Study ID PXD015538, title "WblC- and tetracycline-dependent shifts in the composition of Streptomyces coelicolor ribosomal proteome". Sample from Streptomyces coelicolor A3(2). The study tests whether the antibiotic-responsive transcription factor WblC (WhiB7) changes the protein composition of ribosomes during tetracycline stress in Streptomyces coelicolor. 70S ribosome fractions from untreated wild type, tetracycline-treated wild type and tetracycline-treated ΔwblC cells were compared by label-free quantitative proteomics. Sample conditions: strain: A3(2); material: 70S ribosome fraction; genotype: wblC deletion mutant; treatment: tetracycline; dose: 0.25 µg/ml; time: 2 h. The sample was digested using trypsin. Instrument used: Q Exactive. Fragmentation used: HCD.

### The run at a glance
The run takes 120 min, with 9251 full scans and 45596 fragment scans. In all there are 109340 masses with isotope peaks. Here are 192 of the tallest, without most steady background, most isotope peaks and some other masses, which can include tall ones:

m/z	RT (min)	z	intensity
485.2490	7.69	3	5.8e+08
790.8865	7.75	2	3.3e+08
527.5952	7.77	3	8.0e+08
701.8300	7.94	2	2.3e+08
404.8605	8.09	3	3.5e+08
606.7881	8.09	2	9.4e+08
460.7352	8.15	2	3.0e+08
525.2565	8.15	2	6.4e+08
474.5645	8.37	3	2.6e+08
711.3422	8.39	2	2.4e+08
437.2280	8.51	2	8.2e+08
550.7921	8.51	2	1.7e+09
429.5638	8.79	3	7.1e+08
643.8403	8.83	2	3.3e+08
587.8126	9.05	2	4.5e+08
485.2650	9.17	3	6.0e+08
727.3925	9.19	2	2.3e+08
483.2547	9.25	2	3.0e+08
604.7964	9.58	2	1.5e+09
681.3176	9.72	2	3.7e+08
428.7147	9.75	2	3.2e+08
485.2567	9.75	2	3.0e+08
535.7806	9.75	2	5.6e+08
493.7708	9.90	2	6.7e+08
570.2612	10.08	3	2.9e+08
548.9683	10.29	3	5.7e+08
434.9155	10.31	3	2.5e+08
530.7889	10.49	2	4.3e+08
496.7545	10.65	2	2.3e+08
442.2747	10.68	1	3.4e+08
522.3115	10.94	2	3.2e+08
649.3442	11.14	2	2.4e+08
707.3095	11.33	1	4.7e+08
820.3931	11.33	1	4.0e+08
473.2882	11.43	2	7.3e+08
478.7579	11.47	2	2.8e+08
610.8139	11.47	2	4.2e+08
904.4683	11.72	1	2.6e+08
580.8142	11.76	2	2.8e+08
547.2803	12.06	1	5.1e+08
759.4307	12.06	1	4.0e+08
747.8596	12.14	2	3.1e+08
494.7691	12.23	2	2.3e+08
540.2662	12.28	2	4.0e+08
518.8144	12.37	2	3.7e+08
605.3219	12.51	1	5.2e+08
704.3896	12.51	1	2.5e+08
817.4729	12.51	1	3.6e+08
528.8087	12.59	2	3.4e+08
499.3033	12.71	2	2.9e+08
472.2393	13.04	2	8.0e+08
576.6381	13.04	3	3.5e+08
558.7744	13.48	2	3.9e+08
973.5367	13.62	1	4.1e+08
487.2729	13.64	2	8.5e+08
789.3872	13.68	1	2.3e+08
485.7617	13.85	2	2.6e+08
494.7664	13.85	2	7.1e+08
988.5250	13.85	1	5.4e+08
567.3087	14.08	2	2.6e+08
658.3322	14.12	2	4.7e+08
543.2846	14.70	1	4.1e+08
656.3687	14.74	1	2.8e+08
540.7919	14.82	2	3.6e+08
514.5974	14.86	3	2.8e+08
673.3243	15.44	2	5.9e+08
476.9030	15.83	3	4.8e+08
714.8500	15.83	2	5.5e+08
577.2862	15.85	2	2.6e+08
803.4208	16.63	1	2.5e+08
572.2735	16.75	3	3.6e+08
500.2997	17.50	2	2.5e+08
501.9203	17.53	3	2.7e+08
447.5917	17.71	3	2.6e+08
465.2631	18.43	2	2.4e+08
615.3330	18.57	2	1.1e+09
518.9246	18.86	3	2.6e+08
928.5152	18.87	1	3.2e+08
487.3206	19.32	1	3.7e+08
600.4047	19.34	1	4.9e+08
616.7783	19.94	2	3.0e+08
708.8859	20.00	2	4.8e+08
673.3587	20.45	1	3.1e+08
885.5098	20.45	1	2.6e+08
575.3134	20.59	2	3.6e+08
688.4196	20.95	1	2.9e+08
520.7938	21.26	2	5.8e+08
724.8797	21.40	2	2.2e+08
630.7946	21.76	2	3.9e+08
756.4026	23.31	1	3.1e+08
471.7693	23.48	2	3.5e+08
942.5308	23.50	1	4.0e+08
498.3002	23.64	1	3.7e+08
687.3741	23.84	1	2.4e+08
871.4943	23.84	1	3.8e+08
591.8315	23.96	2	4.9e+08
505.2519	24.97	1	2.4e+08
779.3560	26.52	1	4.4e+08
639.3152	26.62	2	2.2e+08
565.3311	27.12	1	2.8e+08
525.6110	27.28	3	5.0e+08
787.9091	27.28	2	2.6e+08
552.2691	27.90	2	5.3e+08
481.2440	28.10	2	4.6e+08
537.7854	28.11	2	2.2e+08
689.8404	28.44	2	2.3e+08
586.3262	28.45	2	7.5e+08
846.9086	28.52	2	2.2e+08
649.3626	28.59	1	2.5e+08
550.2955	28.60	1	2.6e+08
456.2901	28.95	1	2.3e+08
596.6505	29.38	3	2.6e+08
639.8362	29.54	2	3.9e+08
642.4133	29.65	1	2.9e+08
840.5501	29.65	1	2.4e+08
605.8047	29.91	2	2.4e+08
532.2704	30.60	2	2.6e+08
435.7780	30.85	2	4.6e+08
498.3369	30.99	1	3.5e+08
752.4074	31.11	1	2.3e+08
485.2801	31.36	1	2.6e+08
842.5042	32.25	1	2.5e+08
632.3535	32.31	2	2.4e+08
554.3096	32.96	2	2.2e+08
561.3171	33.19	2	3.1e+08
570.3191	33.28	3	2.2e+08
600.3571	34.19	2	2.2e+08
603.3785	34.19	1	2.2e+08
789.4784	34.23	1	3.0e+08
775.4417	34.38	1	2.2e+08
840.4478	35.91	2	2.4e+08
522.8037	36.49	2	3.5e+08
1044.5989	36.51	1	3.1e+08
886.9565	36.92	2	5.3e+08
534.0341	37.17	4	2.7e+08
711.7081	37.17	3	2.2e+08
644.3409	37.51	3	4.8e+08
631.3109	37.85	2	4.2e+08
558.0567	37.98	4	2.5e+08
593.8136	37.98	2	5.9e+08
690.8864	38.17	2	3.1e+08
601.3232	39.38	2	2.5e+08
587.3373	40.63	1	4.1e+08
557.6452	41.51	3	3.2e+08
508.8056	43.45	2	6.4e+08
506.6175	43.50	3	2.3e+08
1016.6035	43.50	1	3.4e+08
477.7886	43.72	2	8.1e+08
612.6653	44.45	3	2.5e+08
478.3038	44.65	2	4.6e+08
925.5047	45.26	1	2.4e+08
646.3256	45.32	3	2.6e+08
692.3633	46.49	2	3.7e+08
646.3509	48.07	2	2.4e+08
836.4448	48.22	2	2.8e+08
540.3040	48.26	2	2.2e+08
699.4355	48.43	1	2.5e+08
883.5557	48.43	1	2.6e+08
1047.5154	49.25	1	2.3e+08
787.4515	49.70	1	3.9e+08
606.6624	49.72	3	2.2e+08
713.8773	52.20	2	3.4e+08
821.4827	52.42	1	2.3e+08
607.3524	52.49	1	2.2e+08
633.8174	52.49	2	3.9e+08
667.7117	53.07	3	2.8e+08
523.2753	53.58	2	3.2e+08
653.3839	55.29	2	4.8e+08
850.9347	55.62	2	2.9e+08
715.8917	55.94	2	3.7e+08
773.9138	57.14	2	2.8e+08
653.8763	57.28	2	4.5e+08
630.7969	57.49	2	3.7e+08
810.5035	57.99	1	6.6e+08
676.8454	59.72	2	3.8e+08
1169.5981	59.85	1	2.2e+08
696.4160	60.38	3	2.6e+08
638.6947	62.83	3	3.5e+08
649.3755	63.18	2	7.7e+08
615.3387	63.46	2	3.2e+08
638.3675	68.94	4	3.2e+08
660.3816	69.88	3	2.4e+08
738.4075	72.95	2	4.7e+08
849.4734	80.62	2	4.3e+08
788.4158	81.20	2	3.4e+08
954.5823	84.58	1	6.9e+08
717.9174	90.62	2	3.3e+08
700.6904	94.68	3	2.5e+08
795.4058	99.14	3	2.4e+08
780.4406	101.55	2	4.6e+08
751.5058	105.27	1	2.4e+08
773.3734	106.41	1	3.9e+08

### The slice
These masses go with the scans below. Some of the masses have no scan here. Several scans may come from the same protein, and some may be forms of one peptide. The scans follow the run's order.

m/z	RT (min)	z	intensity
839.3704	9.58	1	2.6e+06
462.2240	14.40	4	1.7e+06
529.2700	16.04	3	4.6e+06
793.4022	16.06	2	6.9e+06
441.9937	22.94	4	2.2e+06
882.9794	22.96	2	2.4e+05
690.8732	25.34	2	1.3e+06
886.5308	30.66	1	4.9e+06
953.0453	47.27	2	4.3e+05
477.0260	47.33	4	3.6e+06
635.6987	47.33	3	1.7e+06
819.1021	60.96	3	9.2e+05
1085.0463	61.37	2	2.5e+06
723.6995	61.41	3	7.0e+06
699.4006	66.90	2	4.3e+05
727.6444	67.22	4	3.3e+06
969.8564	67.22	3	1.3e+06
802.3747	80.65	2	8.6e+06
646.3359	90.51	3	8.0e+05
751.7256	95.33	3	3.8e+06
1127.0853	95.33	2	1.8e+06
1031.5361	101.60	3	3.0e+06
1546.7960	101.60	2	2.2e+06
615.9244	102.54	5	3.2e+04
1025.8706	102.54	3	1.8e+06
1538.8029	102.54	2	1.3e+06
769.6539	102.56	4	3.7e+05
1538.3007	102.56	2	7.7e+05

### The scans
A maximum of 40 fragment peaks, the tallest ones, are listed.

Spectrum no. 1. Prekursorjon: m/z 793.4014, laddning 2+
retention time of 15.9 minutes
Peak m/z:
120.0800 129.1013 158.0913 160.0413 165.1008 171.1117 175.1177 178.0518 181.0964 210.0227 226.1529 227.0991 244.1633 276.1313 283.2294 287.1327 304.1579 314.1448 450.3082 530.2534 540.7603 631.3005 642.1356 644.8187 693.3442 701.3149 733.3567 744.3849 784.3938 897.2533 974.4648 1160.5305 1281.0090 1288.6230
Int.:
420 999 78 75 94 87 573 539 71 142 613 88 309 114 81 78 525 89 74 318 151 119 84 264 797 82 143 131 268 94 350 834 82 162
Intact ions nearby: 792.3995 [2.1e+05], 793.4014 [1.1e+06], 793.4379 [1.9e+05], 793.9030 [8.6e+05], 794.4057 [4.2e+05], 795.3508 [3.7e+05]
Peptide: VTPKGETELTPEER
ID confidence: 0.99
Peak identities: 158.0913: y(1)-NH3 | 175.1177: y(1) | 226.1529: PK internal | 227.0991: PE internal | 287.1327: y(2)-NH3 | 304.1579: y(2) | 530.2534: y(4) | 631.3005: y(5) | 644.8187: y(11) 2+ | 693.3442: y(12) 2+ | 744.3849: y(6) | 784.3938: precursor-H2O 2+ | 974.4648: y(8) | 1160.5305: y(10) | 1288.6230: y(11)

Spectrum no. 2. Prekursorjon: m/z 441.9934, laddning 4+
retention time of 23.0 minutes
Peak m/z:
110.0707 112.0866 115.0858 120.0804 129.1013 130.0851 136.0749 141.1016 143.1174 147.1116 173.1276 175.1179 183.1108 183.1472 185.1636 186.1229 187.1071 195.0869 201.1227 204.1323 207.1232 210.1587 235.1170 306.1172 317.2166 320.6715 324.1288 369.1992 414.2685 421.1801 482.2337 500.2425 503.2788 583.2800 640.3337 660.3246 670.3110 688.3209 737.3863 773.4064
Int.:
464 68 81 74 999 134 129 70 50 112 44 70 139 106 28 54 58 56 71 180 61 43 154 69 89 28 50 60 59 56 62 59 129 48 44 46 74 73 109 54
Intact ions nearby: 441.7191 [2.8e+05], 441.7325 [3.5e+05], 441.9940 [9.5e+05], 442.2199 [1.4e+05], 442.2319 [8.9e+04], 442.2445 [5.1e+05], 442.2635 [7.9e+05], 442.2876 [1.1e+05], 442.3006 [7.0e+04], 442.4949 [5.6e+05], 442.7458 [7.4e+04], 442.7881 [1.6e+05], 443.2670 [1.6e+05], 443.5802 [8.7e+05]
Peptide: EVRDTSLKVPHGEIGK
ID confidence: 0.99
Peak identities: 110.0707: Imm-H | 112.0866: Imm-R-NH3 | 129.1013: y(1)-H2O | 130.0851: y(1)-NH3 | 147.1116: y(1) | 186.1229: y(2)-H2O | 187.1071: y(2)-NH3 | 195.0869: HG internal | 201.1227: a(2) | 204.1323: y(2) | 207.1232: PH-CO internal | 235.1170: PH internal | 306.1172: HGE-H2O internal | 317.2166: y(3) | 320.6715: y(6) 2+ | 324.1288: HGE internal | 369.1992: y(7) 2+ | 421.1801: PHGE internal | 482.2337: b(4)-H2O | 500.2425: b(4) | 503.2788: y(5) | 583.2800: b(5)-H2O | 640.3337: y(6) | 660.3246: a(6) | 670.3110: b(6)-H2O | 688.3209: b(6) | 737.3863: y(7)

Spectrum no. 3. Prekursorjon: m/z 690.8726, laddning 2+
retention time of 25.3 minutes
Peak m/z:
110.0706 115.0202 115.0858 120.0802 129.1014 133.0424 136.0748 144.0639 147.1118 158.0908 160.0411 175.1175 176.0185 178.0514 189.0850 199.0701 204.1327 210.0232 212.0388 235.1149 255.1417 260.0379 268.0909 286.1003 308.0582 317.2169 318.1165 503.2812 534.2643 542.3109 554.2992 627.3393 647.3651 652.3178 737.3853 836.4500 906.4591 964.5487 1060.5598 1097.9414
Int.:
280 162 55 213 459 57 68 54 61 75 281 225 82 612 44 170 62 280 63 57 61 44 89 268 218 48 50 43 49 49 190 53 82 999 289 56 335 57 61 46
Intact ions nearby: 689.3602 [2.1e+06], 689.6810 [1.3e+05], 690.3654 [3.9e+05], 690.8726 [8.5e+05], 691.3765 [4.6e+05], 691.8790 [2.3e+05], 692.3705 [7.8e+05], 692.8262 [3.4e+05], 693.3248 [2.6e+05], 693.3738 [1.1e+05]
Compared with scan 2, this peptide measures about 384.21 Da lighter. Recurring here: scan 2's y(1), y(2), y(3), y(5) and y(7).
Peptide: DTSLKVPHGEIGK
ID confidence: 0.99
Peak identities: 110.0706: Imm-H | 129.1014: y(1)-H2O | 147.1118: y(1) | 189.0850: a(2) | 199.0701: b(2)-H2O | 204.1327: y(2) | 286.1003: b(3)-H2O | 317.2169: y(3) | 503.2812: y(5) | 534.2643: PHGEI internal | 627.3393: b(6)-NH3 | 737.3853: y(7) | 836.4500: y(8) | 964.5487: y(9)

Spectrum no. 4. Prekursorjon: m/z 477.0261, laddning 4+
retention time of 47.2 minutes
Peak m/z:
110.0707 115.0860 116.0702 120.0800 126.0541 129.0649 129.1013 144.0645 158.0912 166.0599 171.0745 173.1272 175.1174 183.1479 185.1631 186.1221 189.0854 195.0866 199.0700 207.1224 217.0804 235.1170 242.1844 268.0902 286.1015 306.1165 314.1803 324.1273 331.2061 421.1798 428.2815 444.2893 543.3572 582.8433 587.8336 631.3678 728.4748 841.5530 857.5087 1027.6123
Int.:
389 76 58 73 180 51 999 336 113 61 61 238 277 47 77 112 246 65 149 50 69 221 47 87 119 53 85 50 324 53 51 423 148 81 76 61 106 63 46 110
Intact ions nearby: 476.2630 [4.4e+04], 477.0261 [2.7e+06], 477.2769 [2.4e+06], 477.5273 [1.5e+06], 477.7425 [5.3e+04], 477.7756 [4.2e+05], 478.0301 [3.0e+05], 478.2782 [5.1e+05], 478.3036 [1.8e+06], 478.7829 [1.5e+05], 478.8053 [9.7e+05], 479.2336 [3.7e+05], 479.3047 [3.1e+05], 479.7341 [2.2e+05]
Relative to scan 3, the neutral mass is about 524.34 Da heavier. Moved by the same mass: that scan's y(2) to 728.4748 (y(7) here), y(3) to 841.5530 (y(8) here), y(5) to 1027.6123 (y(10) here).
Peptide: DTSLKVPHGEIGKVIGVR
ID confidence: 0.99
Peak identities: 110.0707: Imm-H | 158.0912: y(1)-NH3 | 175.1174: y(1) | 186.1221: GK internal | 189.0854: a(2) | 195.0866: HG internal | 199.0700: b(2)-H2O | 207.1224: PH-CO internal | 217.0804: b(2) | 235.1170: PH internal | 242.1844: LK internal | 286.1015: b(3)-H2O | 306.1165: HGE-H2O internal | 314.1803: y(3)-NH3 | 324.1273: HGE internal | 331.2061: y(3) | 421.1798: PHGE internal | 428.2815: SLKV internal | 444.2893: y(4) | 543.3572: y(5) | 582.8433: y(11) 2+ | 631.3678: y(12) 2+ | 728.4748: y(7) | 841.5530: y(8) | 1027.6123: y(10)

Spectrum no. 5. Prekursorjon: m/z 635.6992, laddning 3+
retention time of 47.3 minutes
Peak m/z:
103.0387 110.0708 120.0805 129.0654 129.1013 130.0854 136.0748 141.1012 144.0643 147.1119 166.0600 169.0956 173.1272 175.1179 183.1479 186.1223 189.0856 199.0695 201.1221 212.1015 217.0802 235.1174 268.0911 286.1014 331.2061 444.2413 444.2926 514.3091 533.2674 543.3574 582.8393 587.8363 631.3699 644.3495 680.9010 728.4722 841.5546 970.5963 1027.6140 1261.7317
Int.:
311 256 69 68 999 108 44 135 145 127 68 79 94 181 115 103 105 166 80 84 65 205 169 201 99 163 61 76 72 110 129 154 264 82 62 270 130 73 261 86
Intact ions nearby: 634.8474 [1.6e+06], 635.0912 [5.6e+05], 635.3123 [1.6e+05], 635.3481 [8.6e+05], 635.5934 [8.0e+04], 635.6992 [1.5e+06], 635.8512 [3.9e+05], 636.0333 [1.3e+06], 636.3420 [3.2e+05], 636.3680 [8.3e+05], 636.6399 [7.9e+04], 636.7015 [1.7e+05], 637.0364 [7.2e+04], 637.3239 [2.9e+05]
The same neutral mass as scan 4, in a different charge state and at about the same time. Recurring here: scan 4's y(3), y(4), y(5), y(7), y(8), y(10), y(11) 2+ and y(12) 2+.
Peptide: DTSLKVPHGEIGKVIGVR
ID confidence: 0.99
Peak identities: 110.0708: Imm-H | 173.1272: SL-CO internal | 175.1179: y(1) | 186.1223: GK internal | 189.0856: a(2) | 199.0695: b(2)-H2O | 201.1221: SL internal | 217.0802: b(2) | 235.1174: PH internal | 286.1014: b(3)-H2O | 331.2061: y(3) | 444.2926: y(4) | 514.3091: y(10) 2+ | 543.3574: y(5) | 582.8393: y(11) 2+ | 631.3699: y(12) 2+ | 644.3495: b(6) | 680.9010: y(13) 2+ | 728.4722: y(7) | 841.5546: y(8) | 970.5963: y(9) | 1027.6140: y(10) | 1261.7317: y(12)

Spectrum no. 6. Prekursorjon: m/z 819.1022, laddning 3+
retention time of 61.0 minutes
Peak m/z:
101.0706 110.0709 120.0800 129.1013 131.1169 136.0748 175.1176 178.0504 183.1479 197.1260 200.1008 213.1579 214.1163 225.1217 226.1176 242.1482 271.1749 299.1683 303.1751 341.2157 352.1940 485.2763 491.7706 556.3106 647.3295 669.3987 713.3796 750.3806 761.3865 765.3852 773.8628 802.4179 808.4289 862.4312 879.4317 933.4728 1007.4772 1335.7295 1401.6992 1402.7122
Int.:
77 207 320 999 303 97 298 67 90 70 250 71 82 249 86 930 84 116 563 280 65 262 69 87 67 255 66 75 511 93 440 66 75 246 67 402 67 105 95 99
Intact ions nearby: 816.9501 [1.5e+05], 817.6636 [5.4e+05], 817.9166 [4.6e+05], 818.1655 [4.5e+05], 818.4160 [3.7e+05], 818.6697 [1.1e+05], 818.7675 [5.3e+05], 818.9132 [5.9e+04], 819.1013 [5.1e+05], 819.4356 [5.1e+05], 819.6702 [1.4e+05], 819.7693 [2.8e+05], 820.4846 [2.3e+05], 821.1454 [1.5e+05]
Peptide: LQVIGADKVEPGTNVATPVFDGAR selected as M+1
ID confidence: 0.90
Peak identities: 101.0706: Imm-Q | 120.0800: Imm-F | 175.1176: y(1) | 197.1260: PV internal | 213.1579: VI internal | 214.1163: NV internal | 225.1217: b(2)-NH3 | 242.1482: b(2) | 303.1751: y(3) | 341.2157: b(3) | 761.3865: y(7) | 862.4312: y(8) | 933.4728: y(9) | 1401.6992: y(14) | 1402.7122: y(14) M+1

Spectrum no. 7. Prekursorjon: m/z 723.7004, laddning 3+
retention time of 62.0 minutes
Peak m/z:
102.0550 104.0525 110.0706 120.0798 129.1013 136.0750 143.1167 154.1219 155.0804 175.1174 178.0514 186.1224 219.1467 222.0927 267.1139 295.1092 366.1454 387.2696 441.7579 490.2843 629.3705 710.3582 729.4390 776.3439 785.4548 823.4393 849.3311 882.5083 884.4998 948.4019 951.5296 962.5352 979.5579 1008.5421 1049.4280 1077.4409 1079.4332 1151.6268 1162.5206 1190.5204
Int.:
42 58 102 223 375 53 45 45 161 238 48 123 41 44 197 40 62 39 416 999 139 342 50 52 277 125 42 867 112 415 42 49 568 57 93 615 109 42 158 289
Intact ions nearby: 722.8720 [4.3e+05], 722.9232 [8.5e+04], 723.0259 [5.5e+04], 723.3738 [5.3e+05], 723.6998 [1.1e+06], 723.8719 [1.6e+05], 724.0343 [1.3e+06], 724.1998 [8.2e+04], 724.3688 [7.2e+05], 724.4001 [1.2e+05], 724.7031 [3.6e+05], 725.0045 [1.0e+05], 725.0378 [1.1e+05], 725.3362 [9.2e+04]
Peptide: VFDREEGDELPPGVNQLVR
ID confidence: 0.99
Peak identities: 102.0550: Imm-E | 120.0798: Imm-F | 155.0804: PG internal | 175.1174: y(1) | 219.1467: a(2) | 387.2696: y(3) | 441.7579: y(8) 2+ | 490.2843: y(9) 2+ | 629.3705: y(5) | 776.3439: b(6) | 785.4548: y(7) | 882.5083: y(8) | 948.4019: b(8) | 962.5352: y(9)-NH3 | 979.5579: y(9) | 1077.4409: b(9) | 1162.5206: a(10) | 1190.5204: b(10)

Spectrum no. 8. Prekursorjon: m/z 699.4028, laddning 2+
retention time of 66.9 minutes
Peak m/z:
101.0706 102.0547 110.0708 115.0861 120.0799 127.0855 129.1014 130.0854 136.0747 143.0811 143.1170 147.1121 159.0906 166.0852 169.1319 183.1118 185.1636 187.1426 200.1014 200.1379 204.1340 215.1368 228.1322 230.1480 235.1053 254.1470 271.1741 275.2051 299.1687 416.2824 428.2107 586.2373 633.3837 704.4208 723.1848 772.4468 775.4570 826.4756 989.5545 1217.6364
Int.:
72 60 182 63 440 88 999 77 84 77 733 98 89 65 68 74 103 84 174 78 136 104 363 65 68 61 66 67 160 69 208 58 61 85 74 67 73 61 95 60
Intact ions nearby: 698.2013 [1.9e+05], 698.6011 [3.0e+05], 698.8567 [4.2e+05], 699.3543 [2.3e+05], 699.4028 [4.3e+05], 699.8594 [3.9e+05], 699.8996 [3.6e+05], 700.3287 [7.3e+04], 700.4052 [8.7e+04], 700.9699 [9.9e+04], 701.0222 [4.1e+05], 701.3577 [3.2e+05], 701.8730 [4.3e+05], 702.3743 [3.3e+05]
Peptide: [+57.0215]-IGAEVVAGDILVGK
ID confidence: 0.75
Peak identities: 102.0547: Imm-E | 129.1014: y(1)-H2O | 130.0854: y(1)-NH3 | 143.1170: a(1) | 147.1121: y(1) | 200.1379: a(2) | 204.1340: y(2) | 228.1322: b(2) | 271.1741: a(3) | 299.1687: b(3) | 416.2824: y(4) | 428.2107: b(4) | 772.4468: y(8)

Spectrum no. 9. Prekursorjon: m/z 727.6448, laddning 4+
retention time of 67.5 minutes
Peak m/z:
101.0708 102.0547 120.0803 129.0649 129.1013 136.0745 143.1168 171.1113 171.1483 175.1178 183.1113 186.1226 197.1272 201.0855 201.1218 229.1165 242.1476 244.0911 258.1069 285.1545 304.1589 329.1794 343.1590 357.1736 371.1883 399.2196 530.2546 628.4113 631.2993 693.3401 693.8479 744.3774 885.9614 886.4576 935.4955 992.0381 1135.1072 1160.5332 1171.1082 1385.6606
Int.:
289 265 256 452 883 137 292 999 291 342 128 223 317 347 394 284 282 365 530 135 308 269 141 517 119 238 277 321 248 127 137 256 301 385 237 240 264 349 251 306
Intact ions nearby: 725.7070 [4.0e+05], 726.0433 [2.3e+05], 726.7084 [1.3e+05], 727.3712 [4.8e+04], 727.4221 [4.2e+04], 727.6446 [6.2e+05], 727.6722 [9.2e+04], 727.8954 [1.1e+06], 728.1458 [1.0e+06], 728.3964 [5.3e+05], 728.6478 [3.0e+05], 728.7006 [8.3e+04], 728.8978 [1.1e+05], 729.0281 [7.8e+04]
Compared with scan 1, the neutral mass is about 1321.76 Da heavier. The peaks in common include scan 1's y(1), y(2), y(4), y(5), y(6), y(10) and y(12) 2+.
Peptide: IGAEVVAGDILVGKVTPKGETELTPEER
ID confidence: 0.90
Peak identities: 102.0547: Imm-E | 143.1168: a(2) | 171.1113: b(2) | 175.1178: y(1) | 242.1476: b(3) | 244.0911: AGD internal | 258.1069: GAE internal | 304.1589: y(2) | 343.1590: VAGD internal | 357.1736: GAEV internal | 371.1883: b(4) | 399.2196: AEVV internal | 530.2546: y(4) | 631.2993: y(5) | 693.3401: y(12) 2+ | 693.8479: y(12) 2+ M+1 | 744.3774: y(6) | 885.9614: y(16) 2+ | 886.4576: y(16) 2+ M+1 | 935.4955: y(17) 2+ | 992.0381: y(18) 2+ | 1160.5332: y(10) | 1385.6606: y(12)

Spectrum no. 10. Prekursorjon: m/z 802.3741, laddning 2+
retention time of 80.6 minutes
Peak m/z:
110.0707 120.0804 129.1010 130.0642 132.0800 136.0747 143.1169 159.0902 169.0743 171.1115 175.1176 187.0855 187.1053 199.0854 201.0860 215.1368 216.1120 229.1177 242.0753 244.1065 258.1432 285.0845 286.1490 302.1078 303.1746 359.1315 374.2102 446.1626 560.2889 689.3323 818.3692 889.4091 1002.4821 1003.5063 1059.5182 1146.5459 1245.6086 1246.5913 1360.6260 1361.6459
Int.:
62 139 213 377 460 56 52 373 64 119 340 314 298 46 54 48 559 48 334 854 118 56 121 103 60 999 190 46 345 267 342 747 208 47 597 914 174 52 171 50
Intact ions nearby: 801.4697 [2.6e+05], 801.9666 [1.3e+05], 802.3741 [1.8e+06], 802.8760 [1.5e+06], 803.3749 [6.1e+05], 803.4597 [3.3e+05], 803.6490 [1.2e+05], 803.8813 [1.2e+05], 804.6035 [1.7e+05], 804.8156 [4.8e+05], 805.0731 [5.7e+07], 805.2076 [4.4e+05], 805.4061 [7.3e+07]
Peptide: GWDVSGLAEEWAQR
ID confidence: 0.99
Peak identities: 143.1169: GL-CO internal | 159.0902: Imm-W | 171.1115: GL internal | 175.1176: y(1) | 187.1053: VS internal | 201.0860: AE internal | 216.1120: a(2) | 244.1065: b(2) | 258.1432: SGL internal | 286.1490: y(2)-NH3 | 303.1746: y(2) | 359.1315: b(3) | 374.2102: y(3) | 560.2889: y(4) | 689.3323: y(5) | 818.3692: y(6) | 889.4091: y(7) | 1002.4821: y(8) | 1059.5182: y(9) | 1146.5459: y(10) | 1245.6086: y(11) | 1360.6260: y(12)

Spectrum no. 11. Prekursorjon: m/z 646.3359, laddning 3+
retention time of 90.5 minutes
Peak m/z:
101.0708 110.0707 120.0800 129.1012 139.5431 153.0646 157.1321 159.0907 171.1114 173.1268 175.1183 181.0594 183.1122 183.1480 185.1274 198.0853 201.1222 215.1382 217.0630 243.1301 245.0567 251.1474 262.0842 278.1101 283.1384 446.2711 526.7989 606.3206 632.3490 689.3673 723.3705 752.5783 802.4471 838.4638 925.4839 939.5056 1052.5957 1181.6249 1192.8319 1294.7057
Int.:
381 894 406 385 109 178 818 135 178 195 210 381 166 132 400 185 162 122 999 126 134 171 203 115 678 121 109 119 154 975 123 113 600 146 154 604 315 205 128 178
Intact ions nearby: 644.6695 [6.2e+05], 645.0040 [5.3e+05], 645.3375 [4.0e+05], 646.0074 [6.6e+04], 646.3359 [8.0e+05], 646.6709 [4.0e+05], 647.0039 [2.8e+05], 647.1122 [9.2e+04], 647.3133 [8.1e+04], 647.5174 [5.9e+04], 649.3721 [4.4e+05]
Peptide: M[+15.9949]NPGQVLEIHLGWLASR
ID confidence: 0.99
Peak identities: 101.0708: Imm-Q | 110.0707: Imm-H | 157.1321: LA-CO internal | 159.0907: Imm-W | 171.1114: LG internal | 175.1183: y(1) | 185.1274: LA internal | 198.0853: b(2)-CH4SO | 215.1382: LE-CO internal | 243.1301: LE internal | 245.0567: b(2)-NH3 | 251.1474: IH internal | 262.0842: b(2) | 283.1384: PGQ internal | 446.2711: y(4) | 526.7989: y(9) 2+ | 632.3490: y(5) | 689.3673: y(6) | 802.4471: y(7) | 838.4638: y(15) 2+ | 939.5056: y(8) | 1052.5957: y(9) | 1181.6249: y(10) | 1294.7057: y(11)

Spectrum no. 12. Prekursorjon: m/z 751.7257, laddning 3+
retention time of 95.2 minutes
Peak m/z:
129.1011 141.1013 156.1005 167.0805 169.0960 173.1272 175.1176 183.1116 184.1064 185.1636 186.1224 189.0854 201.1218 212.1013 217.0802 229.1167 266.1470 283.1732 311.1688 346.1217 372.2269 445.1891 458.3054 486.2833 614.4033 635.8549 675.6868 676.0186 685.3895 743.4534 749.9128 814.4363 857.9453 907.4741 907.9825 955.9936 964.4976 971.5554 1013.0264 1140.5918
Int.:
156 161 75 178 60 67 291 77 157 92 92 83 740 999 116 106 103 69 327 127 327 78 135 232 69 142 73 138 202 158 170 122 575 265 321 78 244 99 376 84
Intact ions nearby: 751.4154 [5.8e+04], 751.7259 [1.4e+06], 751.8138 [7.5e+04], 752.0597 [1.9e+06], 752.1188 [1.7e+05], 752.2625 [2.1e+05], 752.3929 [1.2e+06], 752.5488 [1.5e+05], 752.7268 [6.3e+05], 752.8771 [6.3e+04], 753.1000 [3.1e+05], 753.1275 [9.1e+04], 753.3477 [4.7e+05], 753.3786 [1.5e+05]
Peptide: DIPNVSEEVLADLDERGIIR
ID confidence: 0.99
Peak identities: 175.1176: y(1) | 184.1064: PN-CO internal | 189.0854: SE-CO internal | 201.1218: a(2) | 212.1013: PN internal | 217.0802: SE internal | 229.1167: b(2) | 311.1688: PNV internal | 346.1217: SEE internal | 372.2269: y(6) 2+ | 445.1891: VSEE internal | 458.3054: y(4) | 486.2833: y(8) 2+ | 614.4033: y(5) | 635.8549: y(11) 2+ | 675.6868: y(18) 3+ | 676.0186: y(18) 3+ M+1 | 685.3895: y(12) 2+ | 743.4534: y(6) | 749.9128: y(13) 2+ | 814.4363: y(14) 2+ | 857.9453: y(15) 2+ | 907.4741: y(16) 2+ | 907.9825: y(16) 2+ M+1 | 955.9936: y(17)-NH3 2+ | 964.4976: y(17) 2+ | 971.5554: y(8) | 1013.0264: y(18) 2+ | 1140.5918: y(10)-NH3

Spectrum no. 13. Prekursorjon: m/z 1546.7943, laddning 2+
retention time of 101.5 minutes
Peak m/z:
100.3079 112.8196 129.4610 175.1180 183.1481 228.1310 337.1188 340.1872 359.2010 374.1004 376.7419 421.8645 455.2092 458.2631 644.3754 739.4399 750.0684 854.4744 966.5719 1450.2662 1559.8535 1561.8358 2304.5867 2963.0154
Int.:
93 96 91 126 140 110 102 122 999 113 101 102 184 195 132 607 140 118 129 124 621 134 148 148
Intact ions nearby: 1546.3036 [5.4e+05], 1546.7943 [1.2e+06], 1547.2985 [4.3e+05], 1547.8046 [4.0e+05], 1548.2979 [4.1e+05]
Peptide: INPIEDM[+15.9949]PFLEDGTPVDIILNPLAVPSR selected as M+1
ID confidence: 0.50
Peak identities: 175.1180: y(1) | 228.1310: b(2) | 359.2010: y(3) | 455.2092: PIED internal | 458.2631: y(4) | 739.4399: y(7) | 966.5719: y(9)

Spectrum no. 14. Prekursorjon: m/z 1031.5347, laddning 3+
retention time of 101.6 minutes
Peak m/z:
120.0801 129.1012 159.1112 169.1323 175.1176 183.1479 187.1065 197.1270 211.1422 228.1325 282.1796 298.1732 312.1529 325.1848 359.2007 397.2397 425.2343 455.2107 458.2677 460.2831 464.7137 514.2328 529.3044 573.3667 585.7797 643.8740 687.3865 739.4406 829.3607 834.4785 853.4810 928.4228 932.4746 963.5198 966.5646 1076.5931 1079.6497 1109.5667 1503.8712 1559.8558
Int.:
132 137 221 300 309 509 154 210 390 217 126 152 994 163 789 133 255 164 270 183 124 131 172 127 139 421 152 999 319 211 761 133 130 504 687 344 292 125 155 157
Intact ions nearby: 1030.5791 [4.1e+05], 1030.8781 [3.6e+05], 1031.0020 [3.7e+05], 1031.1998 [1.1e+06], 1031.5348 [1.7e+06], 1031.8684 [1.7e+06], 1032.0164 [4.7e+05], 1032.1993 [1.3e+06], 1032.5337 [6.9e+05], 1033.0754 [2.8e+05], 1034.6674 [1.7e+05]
Peptide: INPIEDM[+15.9949]PFLEDGTPVDIILNPLAVPSR selected as M+1
ID confidence: 0.90
Peak identities: 120.0801: Imm-F | 169.1323: PV-CO internal | 175.1176: y(1) | 183.1479: PI-CO internal | 197.1270: PV internal | 211.1422: PI internal | 228.1325: b(2) | 282.1796: PLA internal | 298.1732: TPV internal | 312.1529: PVD internal | 325.1848: b(3) | 359.2007: y(3) | 425.2343: PVDI internal | 455.2107: PIED internal | 458.2677: y(4) | 529.3044: y(5) | 739.4406: y(7) | 853.4810: y(8) | 966.5646: y(9) | 1079.6497: y(10) | 1503.8712: y(14)

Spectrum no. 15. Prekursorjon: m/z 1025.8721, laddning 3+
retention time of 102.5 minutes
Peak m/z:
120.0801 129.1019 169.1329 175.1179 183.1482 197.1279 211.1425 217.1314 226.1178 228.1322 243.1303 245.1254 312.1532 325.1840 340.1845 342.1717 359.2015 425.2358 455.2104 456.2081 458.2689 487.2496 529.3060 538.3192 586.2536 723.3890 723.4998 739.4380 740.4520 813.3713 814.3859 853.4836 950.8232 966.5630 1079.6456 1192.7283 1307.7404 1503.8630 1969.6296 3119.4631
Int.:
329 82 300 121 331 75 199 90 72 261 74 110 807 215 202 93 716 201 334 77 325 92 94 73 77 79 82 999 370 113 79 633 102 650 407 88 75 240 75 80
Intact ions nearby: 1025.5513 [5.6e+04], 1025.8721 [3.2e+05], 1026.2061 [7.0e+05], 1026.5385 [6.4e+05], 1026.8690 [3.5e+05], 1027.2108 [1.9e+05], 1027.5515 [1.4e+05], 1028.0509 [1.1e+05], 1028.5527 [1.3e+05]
Peptide: INPIEDMPFLEDGTPVDIILNPLAVPSR
ID confidence: 0.90
Peak identities: 120.0801: Imm-F | 169.1329: PV-CO internal | 175.1179: y(1) | 183.1482: PI-CO internal | 197.1279: PV internal | 211.1425: PI internal | 228.1322: b(2) | 243.1303: IE internal | 245.1254: y(2)-NH3 | 312.1532: PVD internal | 325.1840: b(3) | 340.1845: PIE internal | 342.1717: y(3)-NH3 | 359.2015: y(3) | 425.2358: PVDI internal | 455.2104: PIED internal | 458.2689: y(4) | 487.2496: PFLE internal | 529.3060: y(5) | 538.3192: PVDII internal | 739.4380: y(7) | 813.3713: b(7) | 853.4836: y(8) | 966.5630: y(9) | 1079.6456: y(10) | 1192.7283: y(11) | 1307.7404: y(12) | 1503.8630: y(14)

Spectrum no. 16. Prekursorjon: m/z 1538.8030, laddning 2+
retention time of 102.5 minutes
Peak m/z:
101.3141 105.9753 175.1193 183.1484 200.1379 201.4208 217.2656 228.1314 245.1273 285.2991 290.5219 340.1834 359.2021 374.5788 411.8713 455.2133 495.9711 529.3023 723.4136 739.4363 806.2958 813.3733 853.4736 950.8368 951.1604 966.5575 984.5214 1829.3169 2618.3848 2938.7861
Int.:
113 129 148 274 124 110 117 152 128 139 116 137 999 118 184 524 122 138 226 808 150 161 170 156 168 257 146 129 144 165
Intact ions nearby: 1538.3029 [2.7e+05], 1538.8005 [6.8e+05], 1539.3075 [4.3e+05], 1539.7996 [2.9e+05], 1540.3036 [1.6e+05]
Peptide: INPIEDMPFLEDGTPVDIILNPLAVPSR selected as M+1
ID confidence: 0.90
Peak identities: 175.1193: y(1) | 200.1379: a(2) | 228.1314: b(2) | 245.1273: y(2)-NH3 | 340.1834: PIE internal | 359.2021: y(3) | 529.3023: y(5) | 739.4363: y(7) | 813.3733: b(7) | 853.4736: y(8) | 966.5575: y(9)

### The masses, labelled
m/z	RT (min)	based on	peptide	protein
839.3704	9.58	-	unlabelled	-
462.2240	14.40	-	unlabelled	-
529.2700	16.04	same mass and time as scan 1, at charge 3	VTPKGETELTPEER	rpoB
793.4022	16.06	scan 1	VTPKGETELTPEER	rpoB
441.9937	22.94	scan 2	EVRDTSLKVPHGEIGK	rpoB
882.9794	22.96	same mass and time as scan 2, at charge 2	EVRDTSLKVPHGEIGK	rpoB
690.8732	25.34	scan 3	DTSLKVPHGEIGK	rpoB
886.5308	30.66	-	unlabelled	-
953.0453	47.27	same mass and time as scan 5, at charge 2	DTSLKVPHGEIGKVIGVR	rpoB
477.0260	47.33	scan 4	DTSLKVPHGEIGKVIGVR	rpoB
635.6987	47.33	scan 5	DTSLKVPHGEIGKVIGVR	rpoB
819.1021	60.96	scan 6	LQVIGADKVEPGTNVATPVFDGAR selected as M+1	rpoB
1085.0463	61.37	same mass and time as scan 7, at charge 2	VFDREEGDELPPGVNQLVR	rpoB
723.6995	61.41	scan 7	VFDREEGDELPPGVNQLVR	rpoB
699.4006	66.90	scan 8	[+57.0215]-IGAEVVAGDILVGK (uncertain)	rpoB, if the peptide is right
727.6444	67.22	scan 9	IGAEVVAGDILVGKVTPKGETELTPEER	rpoB
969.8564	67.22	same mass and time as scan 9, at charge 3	IGAEVVAGDILVGKVTPKGETELTPEER	rpoB
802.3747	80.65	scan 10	GWDVSGLAEEWAQR	rpoB
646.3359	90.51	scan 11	M[+15.9949]NPGQVLEIHLGWLASR	rpoB
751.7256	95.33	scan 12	DIPNVSEEVLADLDERGIIR	rpoB
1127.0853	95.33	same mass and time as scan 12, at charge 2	DIPNVSEEVLADLDERGIIR	rpoB
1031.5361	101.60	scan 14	INPIEDM[+15.9949]PFLEDGTPVDIILNPLAVPSR selected as M+1	rpoB
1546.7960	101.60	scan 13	INPIEDM[+15.9949]PFLEDGTPVDIILNPLAVPSR selected as M+1 (uncertain)	rpoB, if the peptide is right
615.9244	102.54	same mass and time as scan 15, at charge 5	INPIEDMPFLEDGTPVDIILNPLAVPSR	rpoB
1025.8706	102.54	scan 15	INPIEDMPFLEDGTPVDIILNPLAVPSR	rpoB
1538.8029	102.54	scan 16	INPIEDMPFLEDGTPVDIILNPLAVPSR selected as M+1	rpoB
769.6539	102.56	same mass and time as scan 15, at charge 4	INPIEDMPFLEDGTPVDIILNPLAVPSR	rpoB
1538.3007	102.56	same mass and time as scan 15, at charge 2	INPIEDMPFLEDGTPVDIILNPLAVPSR	rpoB

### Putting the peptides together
- Scans 1, 2, 3, 4, 5, 6, 7, 9, 10, 11, 12, 14, 15 and 16: 11 peptides of DNA-directed RNA polymerase subunit beta (rpoB, Q9L0L0). These scans cover residues 758-805, 817-856 and 884-966 of its 1161 residues. Scans 8 and 13 may belong here too.